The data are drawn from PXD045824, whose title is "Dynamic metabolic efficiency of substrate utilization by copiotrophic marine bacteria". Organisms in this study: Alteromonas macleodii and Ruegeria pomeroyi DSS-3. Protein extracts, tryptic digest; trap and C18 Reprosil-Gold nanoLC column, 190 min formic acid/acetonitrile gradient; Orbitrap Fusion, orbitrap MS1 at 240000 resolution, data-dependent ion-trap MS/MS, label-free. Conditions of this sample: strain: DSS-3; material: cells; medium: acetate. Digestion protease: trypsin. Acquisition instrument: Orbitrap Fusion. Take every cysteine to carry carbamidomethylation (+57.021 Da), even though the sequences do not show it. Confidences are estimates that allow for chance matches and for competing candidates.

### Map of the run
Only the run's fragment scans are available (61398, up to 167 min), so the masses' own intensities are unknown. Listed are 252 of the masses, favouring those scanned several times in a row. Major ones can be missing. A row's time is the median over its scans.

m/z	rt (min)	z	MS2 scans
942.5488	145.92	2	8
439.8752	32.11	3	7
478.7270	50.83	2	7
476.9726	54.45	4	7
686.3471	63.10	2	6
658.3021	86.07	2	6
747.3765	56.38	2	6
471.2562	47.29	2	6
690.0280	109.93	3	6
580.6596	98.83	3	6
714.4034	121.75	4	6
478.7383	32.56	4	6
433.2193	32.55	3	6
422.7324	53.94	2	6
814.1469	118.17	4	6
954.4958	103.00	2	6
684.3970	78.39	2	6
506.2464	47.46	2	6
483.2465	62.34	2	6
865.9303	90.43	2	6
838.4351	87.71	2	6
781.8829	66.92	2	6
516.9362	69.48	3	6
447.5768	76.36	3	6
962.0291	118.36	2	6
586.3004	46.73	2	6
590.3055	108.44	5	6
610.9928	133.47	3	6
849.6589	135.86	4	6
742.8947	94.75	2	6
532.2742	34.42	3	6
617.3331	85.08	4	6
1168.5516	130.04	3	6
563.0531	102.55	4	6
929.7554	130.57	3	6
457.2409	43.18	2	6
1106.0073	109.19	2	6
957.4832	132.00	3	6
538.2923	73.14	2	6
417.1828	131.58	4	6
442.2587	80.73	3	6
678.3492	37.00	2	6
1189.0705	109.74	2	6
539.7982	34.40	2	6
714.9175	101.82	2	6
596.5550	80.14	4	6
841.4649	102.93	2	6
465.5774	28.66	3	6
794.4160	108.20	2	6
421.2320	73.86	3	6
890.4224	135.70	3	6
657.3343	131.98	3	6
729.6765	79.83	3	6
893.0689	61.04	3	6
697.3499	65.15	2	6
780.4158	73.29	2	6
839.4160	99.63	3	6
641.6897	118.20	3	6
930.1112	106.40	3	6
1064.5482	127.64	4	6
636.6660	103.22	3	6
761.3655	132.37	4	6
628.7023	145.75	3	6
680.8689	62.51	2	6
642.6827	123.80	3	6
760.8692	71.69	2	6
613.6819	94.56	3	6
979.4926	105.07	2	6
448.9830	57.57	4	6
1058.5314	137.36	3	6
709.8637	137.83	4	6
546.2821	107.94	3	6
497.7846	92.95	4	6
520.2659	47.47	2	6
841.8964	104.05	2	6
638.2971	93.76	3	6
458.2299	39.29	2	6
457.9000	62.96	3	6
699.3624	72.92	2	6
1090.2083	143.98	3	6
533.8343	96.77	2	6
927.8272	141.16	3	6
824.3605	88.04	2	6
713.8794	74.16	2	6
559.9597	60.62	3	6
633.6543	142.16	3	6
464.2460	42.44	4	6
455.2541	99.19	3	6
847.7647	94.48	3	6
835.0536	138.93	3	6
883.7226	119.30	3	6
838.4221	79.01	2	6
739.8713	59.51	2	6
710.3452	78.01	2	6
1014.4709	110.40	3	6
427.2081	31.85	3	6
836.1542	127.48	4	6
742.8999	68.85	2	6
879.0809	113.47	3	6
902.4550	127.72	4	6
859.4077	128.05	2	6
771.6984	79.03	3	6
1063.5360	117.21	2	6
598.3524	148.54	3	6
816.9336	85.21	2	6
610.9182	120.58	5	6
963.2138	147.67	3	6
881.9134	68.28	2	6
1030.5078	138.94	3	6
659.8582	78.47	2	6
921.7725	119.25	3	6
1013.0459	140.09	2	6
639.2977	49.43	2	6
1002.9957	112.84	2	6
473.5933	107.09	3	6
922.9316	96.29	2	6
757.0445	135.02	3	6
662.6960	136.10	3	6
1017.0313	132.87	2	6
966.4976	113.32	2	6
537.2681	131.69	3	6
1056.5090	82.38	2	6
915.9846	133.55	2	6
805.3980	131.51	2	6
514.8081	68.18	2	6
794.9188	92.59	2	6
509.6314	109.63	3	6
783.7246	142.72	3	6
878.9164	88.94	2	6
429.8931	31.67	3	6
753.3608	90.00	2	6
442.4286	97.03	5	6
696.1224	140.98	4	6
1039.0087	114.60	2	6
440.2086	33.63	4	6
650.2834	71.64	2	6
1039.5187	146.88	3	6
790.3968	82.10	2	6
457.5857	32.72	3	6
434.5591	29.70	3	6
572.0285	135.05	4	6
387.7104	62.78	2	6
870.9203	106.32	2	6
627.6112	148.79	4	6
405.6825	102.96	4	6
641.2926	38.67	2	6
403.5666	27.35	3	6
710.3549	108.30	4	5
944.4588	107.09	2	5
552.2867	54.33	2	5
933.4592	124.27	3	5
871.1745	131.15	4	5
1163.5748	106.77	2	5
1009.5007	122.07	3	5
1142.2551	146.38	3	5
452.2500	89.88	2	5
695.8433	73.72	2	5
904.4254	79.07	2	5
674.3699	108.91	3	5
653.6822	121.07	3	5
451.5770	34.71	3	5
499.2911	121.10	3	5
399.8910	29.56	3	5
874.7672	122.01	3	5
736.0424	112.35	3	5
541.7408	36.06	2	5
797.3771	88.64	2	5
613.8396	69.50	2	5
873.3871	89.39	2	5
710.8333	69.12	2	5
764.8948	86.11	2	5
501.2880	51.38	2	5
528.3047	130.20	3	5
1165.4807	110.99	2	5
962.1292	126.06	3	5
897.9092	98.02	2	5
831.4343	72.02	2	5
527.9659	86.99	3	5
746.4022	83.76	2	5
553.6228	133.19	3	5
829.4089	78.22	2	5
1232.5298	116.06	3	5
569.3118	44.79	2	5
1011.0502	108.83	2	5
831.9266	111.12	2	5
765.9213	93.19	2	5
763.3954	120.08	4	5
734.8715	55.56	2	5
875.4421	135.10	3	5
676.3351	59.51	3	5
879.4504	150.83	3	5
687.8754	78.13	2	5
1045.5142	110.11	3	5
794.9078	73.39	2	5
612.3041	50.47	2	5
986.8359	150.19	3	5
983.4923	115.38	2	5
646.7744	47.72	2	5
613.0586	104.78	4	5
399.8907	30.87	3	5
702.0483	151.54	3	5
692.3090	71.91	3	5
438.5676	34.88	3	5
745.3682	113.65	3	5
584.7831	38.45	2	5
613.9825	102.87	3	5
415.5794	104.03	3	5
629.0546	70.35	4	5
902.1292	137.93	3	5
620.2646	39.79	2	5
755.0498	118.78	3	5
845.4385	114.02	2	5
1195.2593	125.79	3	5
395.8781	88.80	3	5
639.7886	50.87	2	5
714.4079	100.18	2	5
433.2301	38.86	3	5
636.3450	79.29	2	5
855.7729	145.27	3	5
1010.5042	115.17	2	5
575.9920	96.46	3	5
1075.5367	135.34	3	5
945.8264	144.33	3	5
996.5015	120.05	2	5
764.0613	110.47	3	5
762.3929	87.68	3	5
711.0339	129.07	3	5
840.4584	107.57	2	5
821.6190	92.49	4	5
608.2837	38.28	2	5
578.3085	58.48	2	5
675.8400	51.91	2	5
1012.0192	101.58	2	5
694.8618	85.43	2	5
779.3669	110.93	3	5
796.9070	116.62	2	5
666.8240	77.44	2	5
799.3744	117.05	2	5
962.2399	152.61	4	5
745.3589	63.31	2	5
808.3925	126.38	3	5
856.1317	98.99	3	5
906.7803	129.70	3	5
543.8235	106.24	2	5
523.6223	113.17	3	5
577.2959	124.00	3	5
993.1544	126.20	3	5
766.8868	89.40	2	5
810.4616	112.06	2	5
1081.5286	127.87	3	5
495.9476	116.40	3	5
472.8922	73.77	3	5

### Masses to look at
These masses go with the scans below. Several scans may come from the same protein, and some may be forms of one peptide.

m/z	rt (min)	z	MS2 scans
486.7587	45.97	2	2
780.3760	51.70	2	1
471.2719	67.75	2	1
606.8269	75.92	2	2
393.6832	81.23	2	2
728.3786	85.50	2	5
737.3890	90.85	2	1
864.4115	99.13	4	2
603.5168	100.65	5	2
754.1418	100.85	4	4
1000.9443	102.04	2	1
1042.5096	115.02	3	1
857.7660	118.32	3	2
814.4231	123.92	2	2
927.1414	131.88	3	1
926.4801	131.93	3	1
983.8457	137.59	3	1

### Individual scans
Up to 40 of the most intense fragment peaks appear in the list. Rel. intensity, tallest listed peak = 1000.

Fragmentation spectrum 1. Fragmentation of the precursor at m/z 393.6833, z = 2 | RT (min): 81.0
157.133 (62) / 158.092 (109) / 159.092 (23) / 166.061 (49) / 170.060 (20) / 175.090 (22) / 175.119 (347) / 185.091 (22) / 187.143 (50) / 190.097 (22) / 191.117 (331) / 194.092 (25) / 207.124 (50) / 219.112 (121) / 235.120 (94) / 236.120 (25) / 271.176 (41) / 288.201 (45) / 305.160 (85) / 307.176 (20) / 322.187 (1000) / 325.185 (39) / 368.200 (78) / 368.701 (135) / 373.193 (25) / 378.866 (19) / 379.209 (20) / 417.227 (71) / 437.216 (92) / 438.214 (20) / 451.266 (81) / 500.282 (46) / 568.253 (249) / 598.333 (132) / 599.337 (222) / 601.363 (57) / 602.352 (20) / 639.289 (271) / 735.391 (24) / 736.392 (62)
Interpreted peaks: no ion series assigned
Top hit: unassigned

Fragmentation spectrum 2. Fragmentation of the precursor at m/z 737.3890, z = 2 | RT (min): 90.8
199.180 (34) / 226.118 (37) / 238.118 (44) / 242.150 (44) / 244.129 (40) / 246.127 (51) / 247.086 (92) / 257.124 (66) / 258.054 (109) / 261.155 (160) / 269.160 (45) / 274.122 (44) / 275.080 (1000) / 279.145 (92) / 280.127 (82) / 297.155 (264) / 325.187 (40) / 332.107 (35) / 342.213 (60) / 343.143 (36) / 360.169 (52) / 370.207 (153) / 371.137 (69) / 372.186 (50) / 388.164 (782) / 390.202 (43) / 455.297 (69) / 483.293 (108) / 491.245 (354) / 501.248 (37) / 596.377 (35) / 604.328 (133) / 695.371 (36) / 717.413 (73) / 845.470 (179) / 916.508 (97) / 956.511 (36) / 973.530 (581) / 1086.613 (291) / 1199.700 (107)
Interpreted peaks: 275.08 b2 | 388.16 b3 | 973.53 y10 | 491.25 y4 | 1086.61 y11 | 845.47 y8 | 261.16 y2 | 604.33 y5 | 258.05 b2-NH3 | 1199.70 y12 | 916.51 y9 | 247.09 a2 | 717.41 y6 | 371.14 b3-NH3 | 257.12 internal GAGA | 360.17 a3 | 246.13 internal CL-CO | 372.19 y3-H2O | 242.15 internal IGA | 274.12 internal CL | 390.20 y3 | 244.13 y2-NH3 | 501.25 b4 | 956.51 y10-NH3
Top hit: NCLIGAGALITENK
Confidence: 0.99

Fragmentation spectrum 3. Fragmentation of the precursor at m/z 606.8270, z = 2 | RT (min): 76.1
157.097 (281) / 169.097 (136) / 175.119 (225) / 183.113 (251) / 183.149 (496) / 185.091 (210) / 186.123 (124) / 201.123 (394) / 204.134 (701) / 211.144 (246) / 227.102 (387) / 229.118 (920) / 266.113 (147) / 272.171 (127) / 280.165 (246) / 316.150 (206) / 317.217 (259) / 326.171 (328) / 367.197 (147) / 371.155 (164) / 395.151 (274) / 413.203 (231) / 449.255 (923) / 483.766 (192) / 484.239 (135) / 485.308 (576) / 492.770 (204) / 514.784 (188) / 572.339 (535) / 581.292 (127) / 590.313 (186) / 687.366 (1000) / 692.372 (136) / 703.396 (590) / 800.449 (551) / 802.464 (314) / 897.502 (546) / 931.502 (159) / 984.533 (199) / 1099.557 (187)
Interpreted peaks: 687.37 y7 | 449.26 y9^2 | 229.12 b2 | 204.13 y2 | 485.31 y5 | 800.45 y8 | 897.50 y9 | 572.34 y6 | 183.15 internal PL-CO | 201.12 a2 | 326.17 internal PLD | 157.10 internal SP-CO | 317.22 y3 | 211.14 internal PL | 413.20 b4 | 185.09 internal SP | 316.15 b3 | 492.77 y10^2 | 984.53 y10 | 483.77 y10-H2O^2 | 1099.56 y11 | 371.16 internal DSPA | 169.10 internal PA | 581.29 internal PLDSPA | 186.12 y2-H2O
Top hit: LDSPLDSPAIGK
Confidence: 0.99

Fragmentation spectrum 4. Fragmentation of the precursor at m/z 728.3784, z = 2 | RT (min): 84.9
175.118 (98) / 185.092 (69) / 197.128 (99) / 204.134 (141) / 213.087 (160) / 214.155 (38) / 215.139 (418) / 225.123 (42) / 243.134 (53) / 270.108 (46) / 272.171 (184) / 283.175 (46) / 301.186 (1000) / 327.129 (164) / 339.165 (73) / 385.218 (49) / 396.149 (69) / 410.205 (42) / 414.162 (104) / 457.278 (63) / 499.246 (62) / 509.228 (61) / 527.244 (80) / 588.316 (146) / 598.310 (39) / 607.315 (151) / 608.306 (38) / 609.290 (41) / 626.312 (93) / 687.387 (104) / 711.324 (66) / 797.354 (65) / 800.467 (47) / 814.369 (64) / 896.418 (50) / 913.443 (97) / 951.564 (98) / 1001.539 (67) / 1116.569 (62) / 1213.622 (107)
Interpreted peaks: 301.19 y3 | 215.14 a2 | 327.13 internal PDN | 213.09 internal PD | 607.32 y12^2 | 588.32 y6 | 204.13 y2 | 1213.62 y12 | 687.39 y7 | 414.16 internal PDNS | 197.13 internal VP | 626.31 internal PDNSLV | 527.24 internal PDNSL | 185.09 internal PD-CO | 1001.54 y10 | 457.28 y5 | 1116.57 y11 | 243.13 b2 | 800.47 y8 | 283.18 y3-H2O | 225.12 b2-H2O | 598.31 y12-H2O^2
Top hit: EIPDNSLVMGVPGK
Confidence: 0.99

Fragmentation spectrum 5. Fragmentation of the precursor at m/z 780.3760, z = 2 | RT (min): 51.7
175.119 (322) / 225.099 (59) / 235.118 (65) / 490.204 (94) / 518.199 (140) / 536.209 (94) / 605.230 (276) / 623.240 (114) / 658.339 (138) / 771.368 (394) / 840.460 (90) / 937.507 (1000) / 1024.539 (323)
Interpreted peaks: 937.51 y9 | 771.37 p-H2O^2 | 1024.54 y10 | 175.12 y1 | 605.23 b6-H2O | 518.20 b5-H2O | 658.34 y13^2 | 623.24 b6 | 536.21 b5 | 840.46 y8 | 235.12 internal PH | 225.10 internal HS
Top hit: EDGPHSPGPTPEAIR
Confidence: 0.90

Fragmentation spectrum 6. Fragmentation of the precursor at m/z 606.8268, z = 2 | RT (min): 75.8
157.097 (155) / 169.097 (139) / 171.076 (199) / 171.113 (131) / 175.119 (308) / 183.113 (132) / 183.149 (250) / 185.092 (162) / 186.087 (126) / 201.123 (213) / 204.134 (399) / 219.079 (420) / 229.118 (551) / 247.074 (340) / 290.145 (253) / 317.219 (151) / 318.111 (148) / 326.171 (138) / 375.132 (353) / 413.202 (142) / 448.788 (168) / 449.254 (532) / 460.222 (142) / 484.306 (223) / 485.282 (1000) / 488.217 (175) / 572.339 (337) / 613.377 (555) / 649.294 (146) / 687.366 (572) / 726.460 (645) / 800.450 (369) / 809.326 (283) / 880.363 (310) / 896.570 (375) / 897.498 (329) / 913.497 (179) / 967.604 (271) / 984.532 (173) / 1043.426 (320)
Same precursor as scan 3 and at about the same time. Recurring here: scan 3's y2, y3, y6, y7, y8, y9, y9^2 and y10.
Interpreted peaks: 687.37 y7 | 229.12 b2 | 449.25 y9^2 | 204.13 y2 | 800.45 y8 | 572.34 y6 | 897.50 y9 | 201.12 a2 | 984.53 y10 | 317.22 y3 | 413.20 b4 | 326.17 internal PLD
Top hit: LDSPLDSPAIGK
Confidence: 0.99
Another precursor seems to contribute: DMAGLLKPAAAR/2 at m/z 607.34, with 175.12 y1 | 247.07 b2 | 318.11 b3 | 375.13 b4 | 485.28 y5 | 488.22 b5 | 613.38 y6 | 726.46 y7 | 896.57 y9 | 967.60 y10

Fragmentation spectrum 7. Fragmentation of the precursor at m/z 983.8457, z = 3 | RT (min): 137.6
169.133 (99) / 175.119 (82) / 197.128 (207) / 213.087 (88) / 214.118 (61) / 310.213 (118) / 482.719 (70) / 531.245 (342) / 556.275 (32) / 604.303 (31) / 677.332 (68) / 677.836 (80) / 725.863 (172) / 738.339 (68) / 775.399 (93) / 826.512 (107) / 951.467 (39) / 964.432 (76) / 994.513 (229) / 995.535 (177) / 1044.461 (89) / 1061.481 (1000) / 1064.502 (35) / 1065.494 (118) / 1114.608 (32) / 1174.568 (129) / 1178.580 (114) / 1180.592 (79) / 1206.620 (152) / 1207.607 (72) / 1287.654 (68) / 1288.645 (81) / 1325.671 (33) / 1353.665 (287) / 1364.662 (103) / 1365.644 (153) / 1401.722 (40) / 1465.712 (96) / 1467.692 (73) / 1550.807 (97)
Interpreted peaks: 1061.48 y9 | 531.25 y9^2 | 1353.67 b12 | 994.51 b9 | 197.13 internal PV | 725.86 b13^2 | 1174.57 y10 | 310.21 internal PVI | 169.13 internal PV-CO | 775.40 b14^2 | 1044.46 y9-NH3 | 213.09 internal DP | 175.12 y1 | 677.84 b12^2 13C | 964.43 y8 | 482.72 y8^2 | 738.34 y6 | 1287.65 y11 | 677.33 b12^2 | 1325.67 a12 | 556.28 internal PDFPV
Top hit: VVDLTHTLDPDFPVIILPPEFGQCAR
Confidence: 0.90

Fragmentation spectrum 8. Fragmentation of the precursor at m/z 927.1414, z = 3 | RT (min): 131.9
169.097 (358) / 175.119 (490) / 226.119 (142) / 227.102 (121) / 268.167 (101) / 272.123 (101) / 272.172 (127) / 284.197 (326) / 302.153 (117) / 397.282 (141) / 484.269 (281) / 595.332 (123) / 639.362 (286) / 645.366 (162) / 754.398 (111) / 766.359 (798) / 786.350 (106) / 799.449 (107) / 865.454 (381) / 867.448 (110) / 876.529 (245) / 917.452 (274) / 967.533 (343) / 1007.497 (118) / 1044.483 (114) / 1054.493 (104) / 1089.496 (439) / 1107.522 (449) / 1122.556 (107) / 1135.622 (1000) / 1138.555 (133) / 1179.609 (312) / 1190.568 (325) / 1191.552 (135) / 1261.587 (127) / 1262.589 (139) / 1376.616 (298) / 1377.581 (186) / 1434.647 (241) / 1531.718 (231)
Interpreted peaks: 175.12 y1 | 1089.50 y9 | 284.20 b3 | 1376.62 y12 | 639.36 y5 | 917.45 y7 | 876.53 b9 | 397.28 b4 | 1262.59 y11 13C | 1261.59 y11 | 595.33 b12^2
Top hit: IGILLTGHAPDTLVDATGDYDAFFVR as its M+2 isotope
Confidence: 0.90

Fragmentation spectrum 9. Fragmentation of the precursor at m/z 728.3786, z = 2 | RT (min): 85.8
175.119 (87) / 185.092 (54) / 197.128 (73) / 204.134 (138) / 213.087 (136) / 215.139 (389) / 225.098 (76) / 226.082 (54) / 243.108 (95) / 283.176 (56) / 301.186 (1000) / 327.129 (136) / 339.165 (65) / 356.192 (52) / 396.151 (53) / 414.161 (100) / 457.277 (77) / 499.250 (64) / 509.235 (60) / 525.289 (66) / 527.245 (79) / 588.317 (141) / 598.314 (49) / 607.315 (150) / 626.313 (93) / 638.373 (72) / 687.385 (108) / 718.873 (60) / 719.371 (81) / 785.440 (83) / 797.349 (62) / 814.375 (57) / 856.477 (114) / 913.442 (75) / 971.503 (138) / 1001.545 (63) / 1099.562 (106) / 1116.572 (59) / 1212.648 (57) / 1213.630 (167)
The same precursor as scan 4. Shared peaks include that scan's y3, y5, y6, y7, y10, y11, y12 and y12^2.
Interpreted peaks: 301.19 y3 | 215.14 a2 | 1213.63 y12 | 607.32 y12^2 | 588.32 y6 | 204.13 y2 | 213.09 internal PD | 327.13 internal PDN | 687.39 y7 | 414.16 internal PDNS | 626.31 internal PDNSLV | 719.37 p-H2O^2 | 527.25 internal PDNSL | 457.28 y5 | 197.13 internal VP | 1001.55 y10 | 1116.57 y11 | 283.18 y3-H2O | 185.09 internal PD-CO | 598.31 y12-H2O^2
Top hit: EIPDNSLVMGVPGK
Confidence: 0.99

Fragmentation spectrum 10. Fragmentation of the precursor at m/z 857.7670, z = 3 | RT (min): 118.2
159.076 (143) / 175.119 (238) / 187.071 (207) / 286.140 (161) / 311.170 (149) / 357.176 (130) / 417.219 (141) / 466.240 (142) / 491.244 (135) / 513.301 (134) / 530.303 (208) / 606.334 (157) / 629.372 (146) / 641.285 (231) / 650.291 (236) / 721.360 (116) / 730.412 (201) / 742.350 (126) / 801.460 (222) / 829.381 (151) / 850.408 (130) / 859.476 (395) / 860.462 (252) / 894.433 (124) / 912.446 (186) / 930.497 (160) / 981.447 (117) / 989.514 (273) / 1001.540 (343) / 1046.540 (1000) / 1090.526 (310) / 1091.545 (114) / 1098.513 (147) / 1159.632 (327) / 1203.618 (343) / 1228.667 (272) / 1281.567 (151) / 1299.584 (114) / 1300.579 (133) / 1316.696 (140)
Interpreted peaks: 1046.54 y11 | 1159.63 y12 | 989.51 y10 | 175.12 y1 | 650.29 b12^2 | 641.29 b12-H2O^2 | 801.46 y8 | 530.30 y5 | 187.07 internal GE | 730.41 y7 | 912.45 b8 | 1281.57 b12-H2O | 1098.51 b10 | 629.37 y6 | 159.08 internal GE-CO | 417.22 y4 | 1300.58 b12 13C | 894.43 b8-H2O | 1299.58 b12
Top hit: VMLHGCTIGENSLIGMGATVLNGAR
Confidence: 0.99

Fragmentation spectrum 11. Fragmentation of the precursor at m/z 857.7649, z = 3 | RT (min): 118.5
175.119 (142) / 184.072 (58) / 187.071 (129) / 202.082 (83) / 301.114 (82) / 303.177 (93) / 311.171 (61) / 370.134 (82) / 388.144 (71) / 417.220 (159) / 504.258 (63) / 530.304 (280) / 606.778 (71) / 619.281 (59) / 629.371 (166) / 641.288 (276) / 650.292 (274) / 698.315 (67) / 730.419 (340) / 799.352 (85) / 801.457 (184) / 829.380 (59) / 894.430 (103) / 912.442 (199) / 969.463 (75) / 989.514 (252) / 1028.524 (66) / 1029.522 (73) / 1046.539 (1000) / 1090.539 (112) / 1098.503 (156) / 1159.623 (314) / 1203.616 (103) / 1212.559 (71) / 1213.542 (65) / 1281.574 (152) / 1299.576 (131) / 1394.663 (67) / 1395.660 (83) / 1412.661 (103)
Same precursor as scan 10 and at about the same time. Shared peaks include that scan's y4, y5, y6, y7, y8, y10, y11 and y12.
Interpreted peaks: 1046.54 y11 | 730.42 y7 | 1159.62 y12 | 530.30 y5 | 641.29 b12-H2O^2 | 650.29 b12^2 | 989.51 y10 | 912.44 b8 | 801.46 y8 | 629.37 y6 | 417.22 y4 | 1098.50 b10 | 1281.57 b12-H2O | 175.12 y1 | 1299.58 b12 | 187.07 internal GE | 894.43 b8-H2O | 1412.66 b13 | 303.18 y3 | 799.35 b7 | 1395.66 b13-H2O 13C | 202.08 internal NS | 301.11 internal GEN | 969.46 b9 | 1029.52 y11-NH3 | 1212.56 b11 | 388.14 internal GENS | 606.78 b11^2 | 698.32 b6 | 1394.66 b13-H2O | 1028.52 y11-H2O | 184.07 internal NS-H2O
Top hit: VMLHGCTIGENSLIGMGATVLNGAR
Confidence: 0.99

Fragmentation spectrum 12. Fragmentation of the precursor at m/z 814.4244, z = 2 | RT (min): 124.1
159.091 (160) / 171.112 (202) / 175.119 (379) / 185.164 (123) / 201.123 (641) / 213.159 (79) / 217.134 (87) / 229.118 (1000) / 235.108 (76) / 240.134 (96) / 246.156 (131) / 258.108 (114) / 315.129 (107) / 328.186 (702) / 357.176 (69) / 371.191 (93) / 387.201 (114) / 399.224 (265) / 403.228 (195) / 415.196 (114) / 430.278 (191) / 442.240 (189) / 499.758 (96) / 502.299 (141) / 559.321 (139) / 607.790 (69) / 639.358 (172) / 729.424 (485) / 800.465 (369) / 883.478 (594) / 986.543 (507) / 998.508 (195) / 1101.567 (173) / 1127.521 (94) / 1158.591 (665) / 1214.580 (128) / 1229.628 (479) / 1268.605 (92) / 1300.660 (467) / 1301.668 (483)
Interpreted peaks: 229.12 b2 | 328.19 b3 | 1158.59 y11 | 201.12 a2 | 986.54 y9 | 729.42 y7 | 1301.67 y13 13C | 1229.63 y12 | 1300.66 y13 | 175.12 y1 | 800.47 y8 | 399.22 b4 | 171.11 internal VA | 430.28 y4 | 1101.57 y10 | 159.09 W immonium | 559.32 y5 | 246.16 y2 | 185.16 internal LV-CO | 315.13 internal AAGD | 371.19 internal AGIE | 213.16 internal LV
Top hit: DLVAAGDWAGIEALAR
Confidence: 0.99

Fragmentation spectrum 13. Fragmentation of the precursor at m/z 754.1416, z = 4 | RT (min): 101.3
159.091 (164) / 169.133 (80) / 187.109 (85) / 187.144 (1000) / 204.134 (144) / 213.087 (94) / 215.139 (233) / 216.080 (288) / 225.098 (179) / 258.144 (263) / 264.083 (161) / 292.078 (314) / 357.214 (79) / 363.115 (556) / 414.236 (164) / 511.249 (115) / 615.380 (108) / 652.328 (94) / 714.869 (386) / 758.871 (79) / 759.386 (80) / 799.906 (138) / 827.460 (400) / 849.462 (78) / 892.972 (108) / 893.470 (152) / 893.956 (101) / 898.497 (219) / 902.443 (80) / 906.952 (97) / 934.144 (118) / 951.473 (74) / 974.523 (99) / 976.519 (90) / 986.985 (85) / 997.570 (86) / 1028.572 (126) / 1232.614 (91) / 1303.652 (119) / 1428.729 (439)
Interpreted peaks: 187.14 a2 | 827.46 y8 | 215.14 b2 | 898.50 y9 | 414.24 y8^2 | 159.09 W immonium | 204.13 y2 | 511.25 internal PDANL | 615.38 y6 | 906.95 b16-H2O^2 | 997.57 y10 | 187.11 y2-NH3
Top hit: TIYALGEHRPEIHPDTWVAPDANLIGK
Confidence: 0.90

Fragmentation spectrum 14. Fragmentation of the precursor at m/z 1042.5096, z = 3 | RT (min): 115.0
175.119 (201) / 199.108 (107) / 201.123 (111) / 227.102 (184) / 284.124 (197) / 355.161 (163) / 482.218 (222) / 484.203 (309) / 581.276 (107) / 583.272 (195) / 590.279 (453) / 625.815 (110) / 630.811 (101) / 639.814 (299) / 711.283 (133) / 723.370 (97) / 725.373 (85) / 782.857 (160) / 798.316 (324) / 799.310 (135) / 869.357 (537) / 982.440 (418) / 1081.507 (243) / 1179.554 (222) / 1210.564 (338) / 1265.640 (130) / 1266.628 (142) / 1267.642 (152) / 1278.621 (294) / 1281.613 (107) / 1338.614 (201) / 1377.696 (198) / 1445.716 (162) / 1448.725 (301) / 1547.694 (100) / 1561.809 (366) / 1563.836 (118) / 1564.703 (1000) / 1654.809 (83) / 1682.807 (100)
Interpreted peaks: 1564.70 y14 | 869.36 y7 | 590.28 b10^2 | 982.44 y8 | 1561.81 b14 | 798.32 y6 | 484.20 internal PEGAE | 1448.73 b13 | 639.81 b11^2 | 1278.62 b11 | 1081.51 y9 | 482.22 y3 | 1179.55 b10 | 175.12 y1 | 1338.61 y12 | 1377.70 b12 | 284.12 internal PEG | 583.27 internal PEGAEV | 227.10 internal PE | 355.16 internal PEGA | 782.86 y14^2 | 711.28 y5 | 201.12 b2 | 581.28 b10-H2O^2 | 199.11 internal PE-CO | 630.81 b11-H2O^2
Top hit: VTVNAWHQDQVVALPEGAEVLASNDFCR
Confidence: 0.99

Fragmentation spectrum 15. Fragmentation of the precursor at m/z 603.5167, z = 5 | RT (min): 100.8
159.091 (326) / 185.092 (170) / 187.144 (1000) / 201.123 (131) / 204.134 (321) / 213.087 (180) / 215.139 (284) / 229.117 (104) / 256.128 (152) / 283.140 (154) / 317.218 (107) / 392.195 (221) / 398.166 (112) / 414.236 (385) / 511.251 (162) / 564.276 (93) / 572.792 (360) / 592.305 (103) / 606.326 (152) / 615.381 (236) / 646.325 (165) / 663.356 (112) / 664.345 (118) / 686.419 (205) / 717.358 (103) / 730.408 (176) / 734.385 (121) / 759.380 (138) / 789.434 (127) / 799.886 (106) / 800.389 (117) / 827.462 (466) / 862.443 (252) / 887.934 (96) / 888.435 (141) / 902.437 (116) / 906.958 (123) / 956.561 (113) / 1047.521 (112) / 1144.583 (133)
The same neutral mass as scan 13, at another charge and at about the same time. The peaks in common include that scan's b2, y2, y6, y8 and y8^2.
Interpreted peaks: 187.14 a2 | 827.46 y8 | 414.24 y8^2 | 159.09 W immonium | 204.13 y2 | 215.14 b2 | 615.38 y6 | 213.09 internal PD | 730.41 y7 | 185.09 internal PD-CO | 511.25 internal PDANL | 906.96 b16-H2O^2 | 800.39 b21^3 | 398.17 internal PDAN | 317.22 y3
Top hit: TIYALGEHRPEIHPDTWVAPDANLIGK
Confidence: 0.60

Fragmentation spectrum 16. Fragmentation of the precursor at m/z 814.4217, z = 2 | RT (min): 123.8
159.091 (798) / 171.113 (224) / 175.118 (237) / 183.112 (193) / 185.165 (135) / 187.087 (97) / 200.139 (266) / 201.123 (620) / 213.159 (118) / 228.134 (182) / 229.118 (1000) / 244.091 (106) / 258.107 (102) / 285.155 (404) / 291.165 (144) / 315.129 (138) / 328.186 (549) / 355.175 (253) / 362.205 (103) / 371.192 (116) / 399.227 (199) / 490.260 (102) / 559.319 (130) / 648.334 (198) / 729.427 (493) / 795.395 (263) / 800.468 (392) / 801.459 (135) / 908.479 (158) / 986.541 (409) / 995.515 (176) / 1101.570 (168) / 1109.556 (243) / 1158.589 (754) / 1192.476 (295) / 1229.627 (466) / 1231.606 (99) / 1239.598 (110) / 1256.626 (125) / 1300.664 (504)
The same precursor as scan 12 and at about the same time. Recurring here: that scan's y5, y7, y8, y9, y10, y11, y12 and y13.
Interpreted peaks: 229.12 b2 | 159.09 W immonium | 1158.59 y11 | 201.12 a2 | 328.19 b3 | 1300.66 y13 | 729.43 y7 | 1229.63 y12 | 986.54 y9 | 800.47 y8 | 175.12 y1 | 171.11 internal VA | 399.23 b4 | 1101.57 y10 | 315.13 internal AAGD | 185.17 internal LV-CO | 559.32 y5 | 213.16 internal LV | 371.19 internal AGIE | 244.09 internal AGD
Top hit: DLVAAGDWAGIEALAR
Confidence: 0.99
Another precursor seems to contribute: VSWFNSLFSAQASGK/2 at m/z 814.90, with 291.17 y3 | 362.21 y4 | 490.26 y5 | 648.33 y7 | 795.40 y8 | 908.48 y9 | 995.52 y10 | 1109.56 y11 | 1256.63 y12

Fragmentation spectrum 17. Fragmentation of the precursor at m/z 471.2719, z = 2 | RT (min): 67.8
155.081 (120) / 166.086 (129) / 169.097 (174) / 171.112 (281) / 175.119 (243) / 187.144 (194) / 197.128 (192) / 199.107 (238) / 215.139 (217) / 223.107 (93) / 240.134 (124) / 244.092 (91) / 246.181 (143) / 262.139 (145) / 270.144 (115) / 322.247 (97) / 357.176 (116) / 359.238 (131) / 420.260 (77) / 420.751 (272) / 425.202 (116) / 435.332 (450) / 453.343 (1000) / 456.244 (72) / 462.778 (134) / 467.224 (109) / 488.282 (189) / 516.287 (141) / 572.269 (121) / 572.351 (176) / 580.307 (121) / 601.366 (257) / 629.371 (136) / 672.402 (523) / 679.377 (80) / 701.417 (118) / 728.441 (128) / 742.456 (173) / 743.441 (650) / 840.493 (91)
Interpreted peaks: 743.44 y7 | 672.40 y6 | 171.11 a2 | 420.75 y8^2 | 601.37 y5 | 175.12 y1 | 199.11 b2 | 488.28 y4 | 359.24 y3 | 240.13 internal PAA | 270.14 b3 | 840.49 y8
Top hit: TPAALEAIR
Confidence: 0.99

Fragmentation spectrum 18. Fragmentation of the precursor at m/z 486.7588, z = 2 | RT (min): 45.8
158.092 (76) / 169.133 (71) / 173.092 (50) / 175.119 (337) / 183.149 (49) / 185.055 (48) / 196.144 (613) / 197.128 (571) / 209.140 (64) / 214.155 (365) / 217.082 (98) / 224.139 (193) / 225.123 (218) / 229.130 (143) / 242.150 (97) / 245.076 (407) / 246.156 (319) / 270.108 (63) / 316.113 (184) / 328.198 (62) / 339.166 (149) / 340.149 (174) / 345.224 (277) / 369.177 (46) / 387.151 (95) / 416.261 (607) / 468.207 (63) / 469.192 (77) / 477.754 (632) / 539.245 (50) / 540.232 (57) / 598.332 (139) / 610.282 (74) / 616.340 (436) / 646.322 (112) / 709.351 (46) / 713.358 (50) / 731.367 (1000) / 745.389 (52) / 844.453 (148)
Interpreted peaks: 731.37 y7 | 477.75 p-H2O^2 | 416.26 y4 | 616.34 y6 | 245.08 internal DE | 214.16 a2 | 175.12 y1 | 246.16 y2 | 345.22 y3 | 225.12 b2-NH3 | 224.14 b2-H2O | 316.11 internal DEA | 340.15 b3-NH3 | 339.17 b3-H2O | 844.45 y8 | 229.13 y2-NH3 | 598.33 y6-H2O | 217.08 internal DE-CO | 242.15 b2 | 387.15 internal DEAA | 469.19 b4-NH3 | 158.09 y1-NH3 | 610.28 b6-H2O | 468.21 b4-H2O | 328.20 y3-NH3 | 540.23 b5-NH3 | 539.25 b5-H2O | 713.36 y7-H2O | 709.35 b7-H2O
Top hit: QLDEAAVAR
Confidence: 0.99

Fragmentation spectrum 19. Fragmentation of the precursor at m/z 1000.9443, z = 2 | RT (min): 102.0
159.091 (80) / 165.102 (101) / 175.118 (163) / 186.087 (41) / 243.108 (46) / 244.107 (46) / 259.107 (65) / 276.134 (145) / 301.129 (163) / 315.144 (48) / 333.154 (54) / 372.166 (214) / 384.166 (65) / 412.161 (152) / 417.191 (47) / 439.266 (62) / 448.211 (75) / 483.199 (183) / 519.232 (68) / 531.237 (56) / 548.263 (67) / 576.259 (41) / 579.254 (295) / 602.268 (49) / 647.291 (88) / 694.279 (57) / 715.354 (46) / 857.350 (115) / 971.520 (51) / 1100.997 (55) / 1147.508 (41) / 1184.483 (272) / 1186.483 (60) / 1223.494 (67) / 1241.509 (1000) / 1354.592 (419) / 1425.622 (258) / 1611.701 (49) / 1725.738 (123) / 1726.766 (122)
Interpreted peaks: 1241.51 y11 | 1354.59 y12 | 579.25 y5 | 1184.48 y10 | 1425.62 y13 | 372.17 b4-H2O | 175.12 y1 | 301.13 internal GGW | 276.13 b2 | 1725.74 y16 | 857.35 y7 | 647.29 b6 | 159.09 W immonium | 448.21 y4 | 548.26 a5 | 1223.49 y11-H2O | 259.11 b2-NH3 | 694.28 y6 | 333.15 b3 | 1611.70 y14 | 315.14 b3-H2O | 244.11 internal GW | 243.11 internal QGG | 186.09 internal QG | 576.26 b5
Top hit: FQGGWAIGPTEYDMGSER
Confidence: 0.99

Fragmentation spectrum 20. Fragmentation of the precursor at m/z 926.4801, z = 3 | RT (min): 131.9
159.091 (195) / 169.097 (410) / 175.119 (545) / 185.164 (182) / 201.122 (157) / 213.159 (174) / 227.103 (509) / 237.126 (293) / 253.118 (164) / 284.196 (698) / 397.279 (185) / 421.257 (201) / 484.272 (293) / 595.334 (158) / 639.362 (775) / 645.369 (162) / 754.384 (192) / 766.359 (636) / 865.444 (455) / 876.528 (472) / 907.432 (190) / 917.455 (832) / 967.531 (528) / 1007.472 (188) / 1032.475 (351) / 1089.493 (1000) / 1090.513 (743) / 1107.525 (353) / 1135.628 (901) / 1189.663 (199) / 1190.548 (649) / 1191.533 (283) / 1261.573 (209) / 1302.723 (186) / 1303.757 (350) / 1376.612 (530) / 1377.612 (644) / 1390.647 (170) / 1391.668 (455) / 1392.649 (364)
Interpreted peaks: 1089.49 y9 | 917.46 y7 | 639.36 y5 | 284.20 b3 | 1190.55 y10 | 1377.61 y12 13C | 175.12 y1 | 1376.61 y12 | 876.53 b9 | 169.10 internal AP | 1032.48 y8 | 1261.57 y11 | 421.26 y3 | 1189.66 b12 | 754.38 y6 | 1302.72 b13 | 397.28 b4 | 185.16 internal LV-CO | 213.16 internal LV | 595.33 b12^2
Top hit: IGILLTGHAPDTLVDATGDYDAFFVR
Confidence: 0.99

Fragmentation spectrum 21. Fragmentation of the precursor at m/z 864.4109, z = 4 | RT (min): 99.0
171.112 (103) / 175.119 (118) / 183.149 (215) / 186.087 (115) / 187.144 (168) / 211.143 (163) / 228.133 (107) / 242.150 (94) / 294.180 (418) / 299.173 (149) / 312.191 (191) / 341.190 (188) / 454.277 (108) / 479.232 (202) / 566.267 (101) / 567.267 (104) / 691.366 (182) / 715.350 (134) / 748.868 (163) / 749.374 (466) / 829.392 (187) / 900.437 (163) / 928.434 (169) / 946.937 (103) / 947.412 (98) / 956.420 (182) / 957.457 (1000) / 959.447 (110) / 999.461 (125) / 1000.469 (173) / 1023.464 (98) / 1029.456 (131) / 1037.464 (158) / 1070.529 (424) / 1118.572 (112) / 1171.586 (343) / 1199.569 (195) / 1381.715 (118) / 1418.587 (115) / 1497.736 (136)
Interpreted peaks: 957.46 y9 | 1070.53 y10 | 294.18 internal PLT-H2O | 1171.59 y11 | 183.15 internal PL-CO | 479.23 y9^2 | 312.19 internal PLT | 341.19 y3 | 829.39 y7 | 691.37 y13^2 | 900.44 y8 | 211.14 internal PL | 1037.46 b19^2 | 299.17 b3 | 715.35 y6 | 1381.72 y13 | 186.09 internal GQ | 454.28 y4 | 228.13 internal VQ | 946.94 b18-H2O^2 | 171.11 b2 | 947.41 b18-NH3^2 | 242.15 internal IGA
Top hit: IGQGSNVQENCVMHIDAGYPLTIGANCTIGHK
Confidence: 0.90

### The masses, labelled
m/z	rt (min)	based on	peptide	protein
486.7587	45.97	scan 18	QLDEAAVAR	Bacterial transferase family protein (Q5LS24)
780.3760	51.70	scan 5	EDGPHSPGPTPEAIR	Cyclase, putative (Q5LTG8)
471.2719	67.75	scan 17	TPAALEAIR	eda-1
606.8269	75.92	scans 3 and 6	LDSPLDSPAIGK	Glutamine amidotransferase, class I (Q5LTW1)
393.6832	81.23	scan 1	unknown	-
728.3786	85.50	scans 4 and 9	EIPDNSLVMGVPGK	Bacterial transferase family protein (Q5LS24)
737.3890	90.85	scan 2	NCLIGAGALITENK	Bacterial transferase family protein (Q5LS24)
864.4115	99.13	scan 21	IGQGSNVQENCVMHIDAGYPLTIGANCTIGHK	Bacterial transferase family protein (Q5LS24)
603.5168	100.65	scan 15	TIYALGEHRPEIHPDTWVAPDANLIGK (uncertain)	Bacterial transferase family protein (Q5LS24), if the peptide is right
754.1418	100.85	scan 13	TIYALGEHRPEIHPDTWVAPDANLIGK	Bacterial transferase family protein (Q5LS24)
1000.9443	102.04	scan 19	FQGGWAIGPTEYDMGSER	Glutamine amidotransferase, class I (Q5LTW1)
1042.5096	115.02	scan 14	VTVNAWHQDQVVALPEGAEVLASNDFCR	Glutamine amidotransferase, class I (Q5LTW1)
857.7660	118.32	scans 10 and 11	VMLHGCTIGENSLIGMGATVLNGAR	Bacterial transferase family protein (Q5LS24)
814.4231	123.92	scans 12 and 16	DLVAAGDWAGIEALAR	eda-1
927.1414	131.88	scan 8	IGILLTGHAPDTLVDATGDYDAFFVR as its M+2 isotope	Glutamine amidotransferase, class I (Q5LTW1)
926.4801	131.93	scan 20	IGILLTGHAPDTLVDATGDYDAFFVR	Glutamine amidotransferase, class I (Q5LTW1)
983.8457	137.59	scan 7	VVDLTHTLDPDFPVIILPPEFGQCAR	Cyclase, putative (Q5LTG8)

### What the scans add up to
- Scans 2, 4, 9, 10, 11, 13, 18 and 21: 6 peptides of Bacterial transferase family protein (SPO1946, Q5LS24). These scans cover residues 2-28, 52-108, 112-139 and 143-151 of its 174 residues. Scan 15 may belong here too.
- Scans 3, 6, 8, 14, 19 and 20: 4 peptides of Glutamine amidotransferase, class I (SPO1301, Q5LTW1). These scans cover residues 3-28, 111-156 and 204-215 of its 226 residues.
- Scans 5 and 7: 2 peptides of Cyclase, putative (SPO1446, Q5LTG8). These scans cover residues 18-43 and 160-174 of its 258 residues.
- Scans 12, 16 and 17: 2 peptides of 2-dehydro-3-deoxy-phosphogluconate aldolase (eda-1, Q5LP21). These scans cover residues 48-56 and 187-202 of its 210 residues.